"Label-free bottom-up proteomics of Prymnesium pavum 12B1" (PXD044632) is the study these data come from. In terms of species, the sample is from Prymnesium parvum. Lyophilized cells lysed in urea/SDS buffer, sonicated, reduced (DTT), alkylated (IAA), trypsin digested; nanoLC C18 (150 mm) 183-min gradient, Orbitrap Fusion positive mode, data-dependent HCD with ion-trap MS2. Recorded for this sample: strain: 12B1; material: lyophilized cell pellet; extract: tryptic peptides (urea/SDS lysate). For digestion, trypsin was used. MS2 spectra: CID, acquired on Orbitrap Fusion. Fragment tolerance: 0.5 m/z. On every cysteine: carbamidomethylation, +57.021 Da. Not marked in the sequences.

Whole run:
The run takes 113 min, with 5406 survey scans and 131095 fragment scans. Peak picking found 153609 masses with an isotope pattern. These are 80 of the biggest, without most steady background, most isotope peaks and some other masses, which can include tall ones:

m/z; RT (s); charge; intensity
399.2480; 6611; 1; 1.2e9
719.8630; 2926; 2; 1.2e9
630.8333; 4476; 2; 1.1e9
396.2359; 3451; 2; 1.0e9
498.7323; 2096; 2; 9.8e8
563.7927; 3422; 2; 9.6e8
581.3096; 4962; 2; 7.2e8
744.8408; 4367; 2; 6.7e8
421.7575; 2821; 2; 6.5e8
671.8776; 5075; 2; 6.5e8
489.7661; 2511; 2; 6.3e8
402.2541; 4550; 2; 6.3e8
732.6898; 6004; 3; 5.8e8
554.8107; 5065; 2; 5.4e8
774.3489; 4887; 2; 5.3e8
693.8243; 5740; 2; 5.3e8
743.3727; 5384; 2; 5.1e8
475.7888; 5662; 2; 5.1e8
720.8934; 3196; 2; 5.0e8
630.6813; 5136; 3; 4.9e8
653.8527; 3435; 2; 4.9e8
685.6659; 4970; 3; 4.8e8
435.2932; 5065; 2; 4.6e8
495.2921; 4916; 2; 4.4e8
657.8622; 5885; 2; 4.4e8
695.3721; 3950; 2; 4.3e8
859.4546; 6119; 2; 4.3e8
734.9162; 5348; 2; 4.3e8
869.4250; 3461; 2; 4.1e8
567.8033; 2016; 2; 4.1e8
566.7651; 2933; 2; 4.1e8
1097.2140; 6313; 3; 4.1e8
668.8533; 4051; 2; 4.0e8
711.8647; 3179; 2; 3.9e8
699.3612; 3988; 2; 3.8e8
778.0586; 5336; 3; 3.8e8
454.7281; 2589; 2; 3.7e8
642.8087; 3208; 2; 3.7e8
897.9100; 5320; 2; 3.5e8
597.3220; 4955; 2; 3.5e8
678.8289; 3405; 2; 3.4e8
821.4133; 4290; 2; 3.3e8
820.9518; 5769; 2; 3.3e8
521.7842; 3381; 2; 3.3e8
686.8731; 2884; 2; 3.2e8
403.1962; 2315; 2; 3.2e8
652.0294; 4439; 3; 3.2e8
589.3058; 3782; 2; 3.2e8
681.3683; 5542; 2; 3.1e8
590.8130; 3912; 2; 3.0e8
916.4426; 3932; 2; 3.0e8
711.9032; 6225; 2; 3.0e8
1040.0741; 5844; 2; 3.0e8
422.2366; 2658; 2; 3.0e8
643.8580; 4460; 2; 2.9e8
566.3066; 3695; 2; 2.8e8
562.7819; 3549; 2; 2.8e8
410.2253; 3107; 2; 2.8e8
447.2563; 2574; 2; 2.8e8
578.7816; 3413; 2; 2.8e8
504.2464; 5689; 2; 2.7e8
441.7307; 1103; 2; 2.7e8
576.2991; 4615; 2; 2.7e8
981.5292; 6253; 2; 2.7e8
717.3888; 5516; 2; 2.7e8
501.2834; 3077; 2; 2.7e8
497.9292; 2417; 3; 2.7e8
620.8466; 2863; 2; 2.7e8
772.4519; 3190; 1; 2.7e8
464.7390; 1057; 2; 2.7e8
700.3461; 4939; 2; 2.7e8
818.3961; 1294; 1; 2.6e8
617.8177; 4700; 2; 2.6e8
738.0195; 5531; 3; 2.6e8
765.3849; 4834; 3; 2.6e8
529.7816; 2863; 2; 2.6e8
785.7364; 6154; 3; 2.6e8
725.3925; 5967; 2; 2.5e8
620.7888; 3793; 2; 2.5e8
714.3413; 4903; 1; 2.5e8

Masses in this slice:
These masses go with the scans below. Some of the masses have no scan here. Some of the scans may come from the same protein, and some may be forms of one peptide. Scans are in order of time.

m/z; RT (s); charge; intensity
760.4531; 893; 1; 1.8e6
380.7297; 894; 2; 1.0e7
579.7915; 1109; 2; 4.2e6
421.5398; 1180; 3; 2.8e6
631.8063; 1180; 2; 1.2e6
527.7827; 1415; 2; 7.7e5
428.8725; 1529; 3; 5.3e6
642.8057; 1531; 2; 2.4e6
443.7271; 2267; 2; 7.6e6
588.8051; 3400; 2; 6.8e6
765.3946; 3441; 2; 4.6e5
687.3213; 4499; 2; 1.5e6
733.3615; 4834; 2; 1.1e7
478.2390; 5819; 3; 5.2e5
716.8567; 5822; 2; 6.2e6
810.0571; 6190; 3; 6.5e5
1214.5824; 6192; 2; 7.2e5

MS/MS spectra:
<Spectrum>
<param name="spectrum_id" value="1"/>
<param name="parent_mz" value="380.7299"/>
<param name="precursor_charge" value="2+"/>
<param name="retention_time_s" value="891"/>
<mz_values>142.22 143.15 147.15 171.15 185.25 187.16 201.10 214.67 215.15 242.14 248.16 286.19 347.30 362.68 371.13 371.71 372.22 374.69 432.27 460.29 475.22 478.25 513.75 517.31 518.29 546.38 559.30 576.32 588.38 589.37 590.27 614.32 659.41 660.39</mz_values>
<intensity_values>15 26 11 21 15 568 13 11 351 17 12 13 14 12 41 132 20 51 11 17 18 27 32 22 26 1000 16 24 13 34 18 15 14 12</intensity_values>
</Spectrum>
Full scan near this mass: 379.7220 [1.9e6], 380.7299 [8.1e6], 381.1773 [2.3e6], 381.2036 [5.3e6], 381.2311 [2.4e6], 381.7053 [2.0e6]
Peak assignments: a2+ = 187.16; b2+ = 215.15; parent-H2O++ = 371.71; y5+ = 546.38
Call: TIAQVTK
How sure: 99%

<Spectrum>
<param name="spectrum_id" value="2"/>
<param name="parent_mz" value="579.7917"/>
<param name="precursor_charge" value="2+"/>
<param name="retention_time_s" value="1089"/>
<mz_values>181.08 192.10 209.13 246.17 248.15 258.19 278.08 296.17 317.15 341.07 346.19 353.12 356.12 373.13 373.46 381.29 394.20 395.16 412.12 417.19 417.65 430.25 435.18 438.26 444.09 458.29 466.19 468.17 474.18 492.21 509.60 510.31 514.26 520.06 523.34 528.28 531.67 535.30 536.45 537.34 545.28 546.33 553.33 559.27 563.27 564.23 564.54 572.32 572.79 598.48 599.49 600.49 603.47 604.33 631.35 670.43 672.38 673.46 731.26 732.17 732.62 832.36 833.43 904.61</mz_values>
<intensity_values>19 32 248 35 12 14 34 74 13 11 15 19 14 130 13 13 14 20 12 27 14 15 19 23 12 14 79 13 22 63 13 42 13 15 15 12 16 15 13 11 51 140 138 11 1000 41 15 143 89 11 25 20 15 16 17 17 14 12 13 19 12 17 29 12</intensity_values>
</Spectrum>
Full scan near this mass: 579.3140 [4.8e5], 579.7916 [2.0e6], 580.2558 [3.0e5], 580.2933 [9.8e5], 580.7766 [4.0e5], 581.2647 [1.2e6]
Peak assignments: none made
Call: no reliable match

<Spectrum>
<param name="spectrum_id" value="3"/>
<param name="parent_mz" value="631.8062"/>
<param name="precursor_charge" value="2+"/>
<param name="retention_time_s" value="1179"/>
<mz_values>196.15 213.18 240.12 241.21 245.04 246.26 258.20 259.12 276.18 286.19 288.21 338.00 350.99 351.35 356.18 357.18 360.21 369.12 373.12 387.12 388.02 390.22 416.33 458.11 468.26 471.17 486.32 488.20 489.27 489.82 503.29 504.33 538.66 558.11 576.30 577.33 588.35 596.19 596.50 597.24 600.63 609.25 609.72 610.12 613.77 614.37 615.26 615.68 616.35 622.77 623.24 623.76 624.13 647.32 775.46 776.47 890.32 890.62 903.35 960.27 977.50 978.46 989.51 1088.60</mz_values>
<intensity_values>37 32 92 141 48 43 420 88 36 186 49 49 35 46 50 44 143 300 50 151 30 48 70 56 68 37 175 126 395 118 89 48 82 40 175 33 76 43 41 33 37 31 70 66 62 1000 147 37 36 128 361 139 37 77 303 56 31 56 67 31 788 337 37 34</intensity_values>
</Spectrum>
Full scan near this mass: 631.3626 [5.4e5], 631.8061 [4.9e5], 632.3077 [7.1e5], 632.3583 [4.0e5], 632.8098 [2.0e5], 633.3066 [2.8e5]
Peak assignments: a2+ = 258.20; b2+ = 286.19; y3+ = 360.21; b3+ = 373.12; b4+ = 488.20; y4+ = 489.27; y10++ = 538.66; y5+ = 576.30; y5+ 13C = 577.33; parent-H2O++ = 622.77; parent-NH3++ = 623.76; y6+ = 647.32; y7+ = 775.46; y7+ 13C = 776.47; b8+ = 903.35; y9+ = 977.50; y9+ 13C = 978.46; b10+ = 1088.60
Call: WVSDQASEGKR
How sure: 99%

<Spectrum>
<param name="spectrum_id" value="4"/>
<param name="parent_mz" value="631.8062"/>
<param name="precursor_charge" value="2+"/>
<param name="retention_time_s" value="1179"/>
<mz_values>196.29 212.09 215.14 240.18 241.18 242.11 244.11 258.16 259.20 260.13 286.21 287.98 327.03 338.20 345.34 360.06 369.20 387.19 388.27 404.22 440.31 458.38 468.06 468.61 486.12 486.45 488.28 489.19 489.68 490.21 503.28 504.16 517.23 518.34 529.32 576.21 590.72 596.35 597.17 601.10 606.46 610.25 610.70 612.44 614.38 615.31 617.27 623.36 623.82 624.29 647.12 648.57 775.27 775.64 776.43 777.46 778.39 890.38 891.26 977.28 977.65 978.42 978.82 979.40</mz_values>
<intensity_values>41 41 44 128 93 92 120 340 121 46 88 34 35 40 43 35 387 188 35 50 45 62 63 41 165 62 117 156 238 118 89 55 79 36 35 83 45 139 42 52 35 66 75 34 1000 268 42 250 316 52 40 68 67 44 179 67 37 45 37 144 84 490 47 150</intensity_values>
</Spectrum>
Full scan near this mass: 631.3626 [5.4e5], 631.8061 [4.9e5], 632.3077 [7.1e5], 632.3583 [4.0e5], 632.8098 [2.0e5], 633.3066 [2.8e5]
The same precursor as scan 3 and at about the same time. Shared peaks include that scan's b2+, b4+, y4+, y5+ and y9+.
Peak assignments: a2+ = 258.16; b2+ = 286.21; a3+ = 345.34; b4+ = 488.28; y4+ = 489.19; y5+ = 576.21; y8+ = 890.38; y9+ = 977.28
Call: WVSDQASEGKR
How sure: 99%

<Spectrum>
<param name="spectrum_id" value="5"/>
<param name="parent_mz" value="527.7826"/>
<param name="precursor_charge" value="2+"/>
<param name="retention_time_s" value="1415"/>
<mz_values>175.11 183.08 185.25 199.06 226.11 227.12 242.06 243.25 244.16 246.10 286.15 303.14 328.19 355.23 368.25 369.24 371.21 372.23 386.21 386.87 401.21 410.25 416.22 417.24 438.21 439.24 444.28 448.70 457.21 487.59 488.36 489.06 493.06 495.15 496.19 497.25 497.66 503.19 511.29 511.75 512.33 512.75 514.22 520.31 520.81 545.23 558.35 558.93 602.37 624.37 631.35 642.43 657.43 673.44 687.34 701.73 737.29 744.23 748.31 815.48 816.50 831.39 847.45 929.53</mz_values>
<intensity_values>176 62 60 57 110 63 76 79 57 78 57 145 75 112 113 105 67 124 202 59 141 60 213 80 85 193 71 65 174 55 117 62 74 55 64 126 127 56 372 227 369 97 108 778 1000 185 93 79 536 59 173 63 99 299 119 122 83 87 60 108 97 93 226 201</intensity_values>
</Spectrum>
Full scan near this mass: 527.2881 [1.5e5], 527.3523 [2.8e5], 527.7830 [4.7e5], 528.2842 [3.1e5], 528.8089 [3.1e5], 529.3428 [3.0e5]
Peak assignments: y1+ = 175.11; y2+ = 246.10; b5+ = 497.25; y5+ = 558.35; y7+ = 815.48
Call: AAPEQQIAAR
How sure: 70%
Other possibilities: anything else (30%)

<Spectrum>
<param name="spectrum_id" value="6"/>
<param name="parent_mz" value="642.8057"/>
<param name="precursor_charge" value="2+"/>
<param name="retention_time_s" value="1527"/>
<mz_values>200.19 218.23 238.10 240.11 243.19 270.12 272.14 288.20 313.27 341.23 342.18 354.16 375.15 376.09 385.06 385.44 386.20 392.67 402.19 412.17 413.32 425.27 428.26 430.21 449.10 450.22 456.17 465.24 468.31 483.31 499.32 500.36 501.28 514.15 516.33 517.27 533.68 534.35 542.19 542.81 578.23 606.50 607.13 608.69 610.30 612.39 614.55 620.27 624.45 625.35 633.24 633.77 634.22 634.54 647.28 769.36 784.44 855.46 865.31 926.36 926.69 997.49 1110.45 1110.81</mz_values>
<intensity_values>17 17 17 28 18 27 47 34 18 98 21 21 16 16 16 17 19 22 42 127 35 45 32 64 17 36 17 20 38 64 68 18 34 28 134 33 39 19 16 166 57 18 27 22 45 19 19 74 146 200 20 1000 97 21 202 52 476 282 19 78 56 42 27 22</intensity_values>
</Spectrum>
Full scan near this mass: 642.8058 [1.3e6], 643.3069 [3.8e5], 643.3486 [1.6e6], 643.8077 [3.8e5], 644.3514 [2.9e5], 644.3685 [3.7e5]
Peak assignments: b3-H2O+ = 270.12; b4-H2O+ = 341.23; y6++ = 392.67; b5-H2O+ = 412.17; b5-H2O+ 13C = 413.32; y7++ = 428.26; b5+ = 430.21; b6-H2O+ = 483.31; b6+ = 501.28; y4+ = 516.33; y4+ 13C = 517.27; y10++ = 542.81; y11++ = 578.23; a7+ = 610.30; b7-H2O+ = 620.27; parent-H2O++ = 633.77; y5+ = 647.28; b8+ = 769.36; y6+ = 784.44; y7+ = 855.46; b11+ = 1110.45
Call: EASAAAHMNNLR
How sure: 99%

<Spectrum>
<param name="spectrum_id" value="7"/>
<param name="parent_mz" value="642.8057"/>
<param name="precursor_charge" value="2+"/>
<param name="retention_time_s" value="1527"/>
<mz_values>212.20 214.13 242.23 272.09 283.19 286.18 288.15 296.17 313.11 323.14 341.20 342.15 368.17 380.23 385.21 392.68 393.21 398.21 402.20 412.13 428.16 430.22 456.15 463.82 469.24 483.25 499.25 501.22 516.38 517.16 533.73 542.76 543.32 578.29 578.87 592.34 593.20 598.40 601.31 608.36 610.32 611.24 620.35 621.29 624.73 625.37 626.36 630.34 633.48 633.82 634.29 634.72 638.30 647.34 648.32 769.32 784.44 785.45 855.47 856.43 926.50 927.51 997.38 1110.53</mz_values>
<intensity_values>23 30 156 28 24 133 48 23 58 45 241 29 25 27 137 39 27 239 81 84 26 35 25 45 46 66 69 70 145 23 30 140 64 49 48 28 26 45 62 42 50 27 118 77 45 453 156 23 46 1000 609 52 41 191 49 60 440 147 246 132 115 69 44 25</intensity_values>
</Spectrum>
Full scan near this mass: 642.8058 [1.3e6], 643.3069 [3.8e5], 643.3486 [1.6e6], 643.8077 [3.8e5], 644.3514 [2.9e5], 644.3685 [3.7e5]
Same precursor as scan 6 and at about the same time. The peaks in common include that scan's b11+, y4+, y5+, y6+, y6++, y7+, y10++ and y11++.
Peak assignments: b4-H2O+ = 341.20; y3-NH3+ or b8++ = 385.21; y6++ = 392.68; y3+ or a5+ = 402.20; b5-H2O+ = 412.13; b5+ = 430.22; y8++ = 463.82; b6-H2O+ = 483.25; b6+ = 501.22; y4+ = 516.38; y10++ = 542.76; y11++ = 578.29; a7+ = 610.32; b7-H2O+ = 620.35; y5-NH3+ = 630.34; parent-H2O++ = 633.82; b7+ = 638.30; y5+ = 647.34; y5+ 13C = 648.32; b8+ = 769.32; y6+ = 784.44; y6+ 13C = 785.45; y7+ = 855.47; y7+ 13C = 856.43; y8+ = 926.50; y8+ 13C = 927.51; b10+ = 997.38; b11+ = 1110.53
Call: EASAAAHMNNLR
How sure: 99%

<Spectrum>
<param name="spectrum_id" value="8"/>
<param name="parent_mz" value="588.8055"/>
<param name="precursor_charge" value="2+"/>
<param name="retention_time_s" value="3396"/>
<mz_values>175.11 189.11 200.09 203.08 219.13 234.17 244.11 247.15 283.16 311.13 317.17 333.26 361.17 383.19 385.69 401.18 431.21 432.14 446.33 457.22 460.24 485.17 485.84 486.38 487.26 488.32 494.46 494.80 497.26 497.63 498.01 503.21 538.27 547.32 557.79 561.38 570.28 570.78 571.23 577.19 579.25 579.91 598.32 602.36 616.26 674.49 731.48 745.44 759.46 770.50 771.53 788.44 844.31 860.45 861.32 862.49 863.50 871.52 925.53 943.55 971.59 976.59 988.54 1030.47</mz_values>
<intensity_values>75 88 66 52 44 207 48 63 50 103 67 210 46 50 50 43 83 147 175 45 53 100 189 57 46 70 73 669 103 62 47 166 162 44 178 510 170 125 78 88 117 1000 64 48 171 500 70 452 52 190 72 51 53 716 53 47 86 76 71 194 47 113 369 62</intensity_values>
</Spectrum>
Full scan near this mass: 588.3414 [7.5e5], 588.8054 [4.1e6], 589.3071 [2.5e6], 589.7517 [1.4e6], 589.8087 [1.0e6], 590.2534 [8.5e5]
Peak assignments: b2+ = 189.11; y2+ = 234.17; b3+ = 317.17; y3+ = 333.26; y8++ = 431.21; b4+ = 432.14; y4+ = 446.33; b5-H2O+ = 485.17; y9-H2O++ = 485.84; y9++ = 494.80; b5+ = 503.21; y10++ = 538.27; y5+ = 561.38; parent-H2O++ = 579.91; b6-H2O+ = 598.32; b6+ = 616.26; y6+ = 674.49; b7+ = 731.48; y7+ = 745.44; b8+ = 844.31; y8+ = 860.45; y8+ 13C = 861.32; b9-H2O+ = 925.53; b9+ = 943.55; y9-NH3+ = 971.59; y9+ = 988.54; b10+ = 1030.47
Call: TSQDAIDLVSK
How sure: 99%

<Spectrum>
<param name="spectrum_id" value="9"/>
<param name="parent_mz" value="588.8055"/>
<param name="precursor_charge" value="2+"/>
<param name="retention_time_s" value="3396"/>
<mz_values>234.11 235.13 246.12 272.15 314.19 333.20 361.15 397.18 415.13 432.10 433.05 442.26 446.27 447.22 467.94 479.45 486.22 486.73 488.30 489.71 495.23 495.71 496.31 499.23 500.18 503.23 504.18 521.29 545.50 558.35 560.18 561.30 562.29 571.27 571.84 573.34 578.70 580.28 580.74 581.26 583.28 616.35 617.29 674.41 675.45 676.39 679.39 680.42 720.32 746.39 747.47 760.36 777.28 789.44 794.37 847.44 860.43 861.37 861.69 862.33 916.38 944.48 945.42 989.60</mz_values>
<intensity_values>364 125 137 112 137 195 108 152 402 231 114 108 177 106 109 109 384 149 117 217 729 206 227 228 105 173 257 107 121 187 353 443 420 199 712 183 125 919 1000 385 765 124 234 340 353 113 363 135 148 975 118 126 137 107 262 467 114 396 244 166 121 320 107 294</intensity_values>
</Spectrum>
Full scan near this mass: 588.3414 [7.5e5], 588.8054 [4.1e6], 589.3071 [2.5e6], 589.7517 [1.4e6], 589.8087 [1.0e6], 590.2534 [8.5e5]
The same precursor as scan 8 and at about the same time. The peaks in common include scan 8's b6+, y2+, y3+, y4+, y5+, y6+, y8+ and y9++.
Peak assignments: y2+ = 234.11; y3+ = 333.20; b4-NH3+ = 415.13; b4+ = 432.10; y4+ = 446.27; y9++ = 495.23; b5+ = 503.23; y5+ = 561.30; b6+ = 616.35; y6+ = 674.41; y8+ = 860.43
Call: TSQDAIDLVSK
How sure: 99%

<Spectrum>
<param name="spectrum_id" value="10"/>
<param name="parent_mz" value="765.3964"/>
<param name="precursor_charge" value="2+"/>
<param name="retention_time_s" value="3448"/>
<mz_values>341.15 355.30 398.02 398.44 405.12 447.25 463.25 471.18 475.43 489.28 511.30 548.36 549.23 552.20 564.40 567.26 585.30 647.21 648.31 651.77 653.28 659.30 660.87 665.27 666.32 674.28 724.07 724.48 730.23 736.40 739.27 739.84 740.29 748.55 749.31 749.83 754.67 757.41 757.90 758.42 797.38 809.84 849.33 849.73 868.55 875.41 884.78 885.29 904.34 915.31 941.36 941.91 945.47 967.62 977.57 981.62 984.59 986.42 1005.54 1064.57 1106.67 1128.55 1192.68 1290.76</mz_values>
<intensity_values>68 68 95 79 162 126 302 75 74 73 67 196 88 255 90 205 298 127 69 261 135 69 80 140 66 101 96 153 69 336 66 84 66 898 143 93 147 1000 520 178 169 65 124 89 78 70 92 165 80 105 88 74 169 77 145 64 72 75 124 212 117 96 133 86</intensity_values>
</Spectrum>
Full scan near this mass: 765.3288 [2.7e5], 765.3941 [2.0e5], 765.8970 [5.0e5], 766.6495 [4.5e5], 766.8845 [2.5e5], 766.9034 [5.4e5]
Peak assignments: none made
Call: unidentified

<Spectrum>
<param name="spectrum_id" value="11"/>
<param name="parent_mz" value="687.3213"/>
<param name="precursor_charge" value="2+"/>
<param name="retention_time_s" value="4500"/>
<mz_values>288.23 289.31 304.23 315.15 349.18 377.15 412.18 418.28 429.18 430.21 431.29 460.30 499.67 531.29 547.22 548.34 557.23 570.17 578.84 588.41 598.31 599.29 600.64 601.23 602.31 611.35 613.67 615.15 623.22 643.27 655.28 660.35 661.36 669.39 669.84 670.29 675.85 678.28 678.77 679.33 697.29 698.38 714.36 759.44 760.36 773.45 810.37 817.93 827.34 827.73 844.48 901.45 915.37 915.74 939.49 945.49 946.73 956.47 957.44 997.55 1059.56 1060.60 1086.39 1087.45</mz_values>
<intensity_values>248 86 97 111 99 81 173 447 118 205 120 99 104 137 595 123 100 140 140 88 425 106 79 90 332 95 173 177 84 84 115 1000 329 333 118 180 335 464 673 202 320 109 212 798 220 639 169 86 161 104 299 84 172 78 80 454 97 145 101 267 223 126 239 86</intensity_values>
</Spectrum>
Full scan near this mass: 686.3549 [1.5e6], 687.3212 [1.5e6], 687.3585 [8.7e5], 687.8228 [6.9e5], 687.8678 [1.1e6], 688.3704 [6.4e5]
Peak assignments: y2+ = 304.23; b4+ = 315.15; b5-NH3+ = 412.18; y3+ = 418.28; b5+ = 429.18; y4+ = 547.22; y4+ 13C = 548.34; y5+ = 660.35; y5+ 13C = 661.36; parent-H2O++ = 678.77; b7-NH3+ = 697.29; b7-NH3+ 13C = 698.38; b7+ = 714.36; y6+ = 759.44; y6+ 13C = 760.36; b8-NH3+ = 810.37; b8+ = 827.34; b9-NH3+ = 939.49; y7+ = 945.49; b9+ = 956.47; b9+ 13C = 957.44; y8+ = 1059.56; y8+ 13C = 1060.60
Call: GDAANWVLENER
How sure: 99%

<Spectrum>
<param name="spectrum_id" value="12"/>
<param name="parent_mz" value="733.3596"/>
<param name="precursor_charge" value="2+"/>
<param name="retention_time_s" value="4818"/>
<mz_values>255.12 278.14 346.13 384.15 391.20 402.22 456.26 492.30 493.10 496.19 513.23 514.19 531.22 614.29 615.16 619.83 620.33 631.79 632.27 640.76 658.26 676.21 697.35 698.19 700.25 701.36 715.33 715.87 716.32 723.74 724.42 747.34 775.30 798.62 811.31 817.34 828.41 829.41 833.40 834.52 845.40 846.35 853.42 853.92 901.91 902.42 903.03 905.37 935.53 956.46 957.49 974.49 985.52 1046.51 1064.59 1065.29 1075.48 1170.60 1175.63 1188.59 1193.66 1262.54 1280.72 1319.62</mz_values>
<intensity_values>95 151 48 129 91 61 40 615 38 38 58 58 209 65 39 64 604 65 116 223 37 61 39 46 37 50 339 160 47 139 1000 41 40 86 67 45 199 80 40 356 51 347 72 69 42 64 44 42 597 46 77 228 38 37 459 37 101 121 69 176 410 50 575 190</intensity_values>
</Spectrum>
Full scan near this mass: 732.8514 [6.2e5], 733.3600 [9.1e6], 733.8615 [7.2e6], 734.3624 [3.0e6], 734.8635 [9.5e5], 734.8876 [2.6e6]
Peak assignments: b3-H2O+ = 255.12; y2+ = 278.14; b4-H2O+ = 384.15; y3+ = 391.20; b4+ = 402.22; y4+ = 492.30; b5-H2O+ = 513.23; b5+ = 531.22; b6-H2O+ = 614.29; y5+ = 620.33; b6+ = 632.27; y11++ = 640.76; b7-H2O+ = 715.33; parent-H2O++ = 724.42; b8-H2O+ = 828.41; y7+ = 834.52; b8+ = 846.35; y8+ = 935.53; b9-H2O+ = 956.46; b9-NH3+ = 957.49; b9+ = 974.49; y9-H2O+ = 1046.51; y9+ = 1064.59; b10+ = 1075.48; b11-H2O+ = 1170.60; y10-H2O+ = 1175.63; b11+ = 1188.59; y10+ = 1193.66; y11+ = 1280.72; b12+ = 1319.62
Call: NASEETTLQTLMK
How sure: 99%

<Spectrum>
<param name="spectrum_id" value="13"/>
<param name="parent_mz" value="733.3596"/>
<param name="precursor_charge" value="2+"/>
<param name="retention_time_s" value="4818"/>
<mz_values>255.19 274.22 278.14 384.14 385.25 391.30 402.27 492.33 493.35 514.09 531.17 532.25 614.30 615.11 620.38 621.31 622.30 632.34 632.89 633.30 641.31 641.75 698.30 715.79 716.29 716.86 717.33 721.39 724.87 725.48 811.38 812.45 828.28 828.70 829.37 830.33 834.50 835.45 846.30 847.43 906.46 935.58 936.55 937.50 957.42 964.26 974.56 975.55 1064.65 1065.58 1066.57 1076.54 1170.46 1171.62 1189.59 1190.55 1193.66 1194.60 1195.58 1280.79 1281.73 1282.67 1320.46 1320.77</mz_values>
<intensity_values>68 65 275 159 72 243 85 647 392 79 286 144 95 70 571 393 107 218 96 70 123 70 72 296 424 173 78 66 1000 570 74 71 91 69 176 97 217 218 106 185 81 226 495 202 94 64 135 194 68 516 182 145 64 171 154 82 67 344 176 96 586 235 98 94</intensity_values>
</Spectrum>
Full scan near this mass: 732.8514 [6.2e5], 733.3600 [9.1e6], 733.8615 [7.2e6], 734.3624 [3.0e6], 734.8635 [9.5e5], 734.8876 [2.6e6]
Same precursor as scan 12 and at about the same time. Recurring here: that scan's y3+, y4+, y5+, y7+, y8+, y9+, y10+ and y11+.
Peak assignments: b3-H2O+ = 255.19; y2+ = 278.14; b4-H2O+ = 384.14; y3+ = 391.30; b4+ = 402.27; y4+ = 492.33; b5-NH3+ = 514.09; b5+ = 531.17; b6-H2O+ = 614.30; y5+ = 620.38; b6+ = 632.34; b7-NH3+ = 716.29; b8-NH3+ = 829.37; b8-NH3+ 13C = 830.33; y7+ = 834.50; b8+ = 846.30; y8+ = 935.58; b9-NH3+ = 957.42; b9+ = 974.56; y9+ = 1064.65; b11-H2O+ = 1170.46; b11-NH3+ = 1171.62; y10+ = 1193.66; y11+ = 1280.79
Call: NASEETTLQTLMK
How sure: 99%

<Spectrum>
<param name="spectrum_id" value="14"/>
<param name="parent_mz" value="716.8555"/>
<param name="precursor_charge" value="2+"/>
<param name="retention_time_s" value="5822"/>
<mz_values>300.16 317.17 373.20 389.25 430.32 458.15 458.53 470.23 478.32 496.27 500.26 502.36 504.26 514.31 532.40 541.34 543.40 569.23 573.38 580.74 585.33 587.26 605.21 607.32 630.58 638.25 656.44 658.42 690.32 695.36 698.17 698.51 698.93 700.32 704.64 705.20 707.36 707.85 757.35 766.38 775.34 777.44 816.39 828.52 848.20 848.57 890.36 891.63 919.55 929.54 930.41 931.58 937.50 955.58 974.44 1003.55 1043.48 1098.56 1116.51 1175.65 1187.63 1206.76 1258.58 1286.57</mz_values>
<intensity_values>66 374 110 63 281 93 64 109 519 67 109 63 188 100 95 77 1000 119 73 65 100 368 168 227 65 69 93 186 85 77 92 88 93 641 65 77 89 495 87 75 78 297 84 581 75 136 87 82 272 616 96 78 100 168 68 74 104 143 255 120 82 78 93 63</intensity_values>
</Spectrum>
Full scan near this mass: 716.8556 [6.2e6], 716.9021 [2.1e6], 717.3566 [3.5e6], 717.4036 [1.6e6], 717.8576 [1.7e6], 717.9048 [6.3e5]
Peak assignments: y3-NH3+ = 300.16; y3+ = 317.17; b4+ = 373.20; y4+ = 430.32; b5+ = 504.26; y5+ = 543.40; b6-H2O+ = 587.26; b6+ = 605.21; y6+ = 658.42; a7+ = 690.32; b7-H2O+ = 700.32; parent-H2O++ = 707.85; b8-H2O+ = 757.35; b8+ = 775.34; y8+ = 828.52; b9+ = 890.36; y9+ = 929.54; y9+ 13C = 930.41; b10+ = 1003.55; b11-H2O+ = 1098.56; b11+ = 1116.51; y11+ = 1175.65; b12+ = 1187.63; b13+ = 1258.58; y12-H2O+ = 1286.57
Call: AGEDMTIGDLIAAR
How sure: 99%

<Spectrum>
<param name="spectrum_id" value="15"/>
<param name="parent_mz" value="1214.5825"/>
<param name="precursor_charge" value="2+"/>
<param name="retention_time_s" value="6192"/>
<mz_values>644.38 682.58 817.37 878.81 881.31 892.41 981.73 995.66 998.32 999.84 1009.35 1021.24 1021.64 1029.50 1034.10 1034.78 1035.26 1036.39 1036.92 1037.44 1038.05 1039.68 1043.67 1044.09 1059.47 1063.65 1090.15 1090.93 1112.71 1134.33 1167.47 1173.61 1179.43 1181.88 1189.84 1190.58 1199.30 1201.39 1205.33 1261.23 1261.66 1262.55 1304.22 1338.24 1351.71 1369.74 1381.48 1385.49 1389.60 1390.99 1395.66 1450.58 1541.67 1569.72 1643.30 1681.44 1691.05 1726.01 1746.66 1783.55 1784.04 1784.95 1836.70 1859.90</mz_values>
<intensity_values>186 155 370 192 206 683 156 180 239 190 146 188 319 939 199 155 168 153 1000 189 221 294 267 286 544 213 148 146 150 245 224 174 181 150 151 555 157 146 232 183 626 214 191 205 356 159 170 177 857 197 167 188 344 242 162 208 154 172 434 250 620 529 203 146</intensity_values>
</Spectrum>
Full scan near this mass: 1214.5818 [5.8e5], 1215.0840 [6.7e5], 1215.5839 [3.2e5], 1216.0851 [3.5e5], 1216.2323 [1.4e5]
Peak assignments: b7+ = 682.58; y6+ = 817.37; b10-H2O+ = 1021.64; y17++ = 1029.50; b10+ = 1039.68; y8+ = 1059.47; b11+ = 1167.47; y9+ = 1190.58; y10+ = 1261.66; y10+ 13C = 1262.55; b13-H2O+ = 1351.71; b13+ = 1369.74; y11+ = 1389.60; b16+ = 1726.01; y14+ = 1746.66; y15+ = 1859.90
Call: VLGTPTLDEIQAMNQNYTEYK
How sure: 90%

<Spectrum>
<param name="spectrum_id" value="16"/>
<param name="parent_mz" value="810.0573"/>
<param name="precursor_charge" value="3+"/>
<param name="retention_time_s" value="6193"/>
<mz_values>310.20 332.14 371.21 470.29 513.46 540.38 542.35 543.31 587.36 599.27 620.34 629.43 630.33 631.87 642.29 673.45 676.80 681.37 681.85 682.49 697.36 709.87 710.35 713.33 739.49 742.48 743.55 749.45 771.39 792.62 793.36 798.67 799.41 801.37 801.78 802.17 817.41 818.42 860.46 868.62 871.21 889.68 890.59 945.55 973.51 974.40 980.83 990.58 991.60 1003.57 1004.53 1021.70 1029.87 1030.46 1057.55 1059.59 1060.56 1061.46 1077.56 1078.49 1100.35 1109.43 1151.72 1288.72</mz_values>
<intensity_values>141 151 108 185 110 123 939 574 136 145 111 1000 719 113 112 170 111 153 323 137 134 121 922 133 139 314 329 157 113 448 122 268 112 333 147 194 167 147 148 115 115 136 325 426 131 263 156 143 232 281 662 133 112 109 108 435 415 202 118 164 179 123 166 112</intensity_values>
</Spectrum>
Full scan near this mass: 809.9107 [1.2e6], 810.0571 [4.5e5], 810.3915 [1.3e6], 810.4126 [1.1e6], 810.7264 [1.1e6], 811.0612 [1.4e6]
Same neutral mass as scan 15, at another charge and at about the same time. Recurring here: that scan's y6+, y8+ and y17++.
Peak assignments: y2+ = 310.20; b4+ = 371.21; y4+ = 540.38; b14++ = 742.48; y6-H2O+ = 799.41; y6+ = 817.41; y7+ = 945.55; y17++ = 1029.87; y8+ = 1059.59
Call: VLGTPTLDEIQAMNQNYTEYK
How sure: 90%

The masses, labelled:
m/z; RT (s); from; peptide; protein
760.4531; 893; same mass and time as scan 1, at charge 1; TIAQVTK; Major facilitator superfamily (MFS) profile domain-containing protein (A0AB34K1R0)
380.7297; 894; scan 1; TIAQVTK; Major facilitator superfamily (MFS) profile domain-containing protein (A0AB34K1R0)
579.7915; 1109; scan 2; no label; -
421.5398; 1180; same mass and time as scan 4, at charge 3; WVSDQASEGKR; Protein kinase domain-containing protein (A0AB34IY78)
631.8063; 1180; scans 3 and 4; WVSDQASEGKR; Protein kinase domain-containing protein (A0AB34IY78)
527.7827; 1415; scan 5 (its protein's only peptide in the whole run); AAPEQQIAAR (uncertain); Homeobox domain-containing protein (A0AB34JZI0), if the peptide is right (rests on one peptide)
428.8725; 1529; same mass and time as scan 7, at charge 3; EASAAAHMNNLR; Major facilitator superfamily (MFS) profile domain-containing protein (A0AB34K1R0)
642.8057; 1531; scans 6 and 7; EASAAAHMNNLR; Major facilitator superfamily (MFS) profile domain-containing protein (A0AB34K1R0)
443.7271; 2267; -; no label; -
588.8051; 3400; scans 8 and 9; TSQDAIDLVSK; Protein kinase domain-containing protein (A0AB34IY78)
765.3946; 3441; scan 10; no label; -
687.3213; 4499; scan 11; GDAANWVLENER; Protein kinase domain-containing protein (A0AB34IY78)
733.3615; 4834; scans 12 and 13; NASEETTLQTLMK; Major facilitator superfamily (MFS) profile domain-containing protein (A0AB34K1R0)
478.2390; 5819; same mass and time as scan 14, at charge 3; AGEDMTIGDLIAAR; Major facilitator superfamily (MFS) profile domain-containing protein (A0AB34K1R0)
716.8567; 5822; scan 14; AGEDMTIGDLIAAR; Major facilitator superfamily (MFS) profile domain-containing protein (A0AB34K1R0)
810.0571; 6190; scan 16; VLGTPTLDEIQAMNQNYTEYK; Protein kinase domain-containing protein (A0AB34IY78)
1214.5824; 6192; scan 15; VLGTPTLDEIQAMNQNYTEYK; Protein kinase domain-containing protein (A0AB34IY78)

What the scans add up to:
- Scans 1, 6, 7, 12, 13 and 14: 4 peptides of Major facilitator superfamily (MFS) profile domain-containing protein (AB1Y20_015882, A0AB34K1R0). These scans cover residues 218-230, 234-245, 255-268 and 465-471 of its 476 residues.
- Scans 3, 4, 8, 9, 11, 15 and 16: 4 peptides of Protein kinase domain-containing protein (AB1Y20_004484, A0AB34IY78). These scans cover residues 26-37, 249-269, 286-296 and 360-370 of its 370 residues.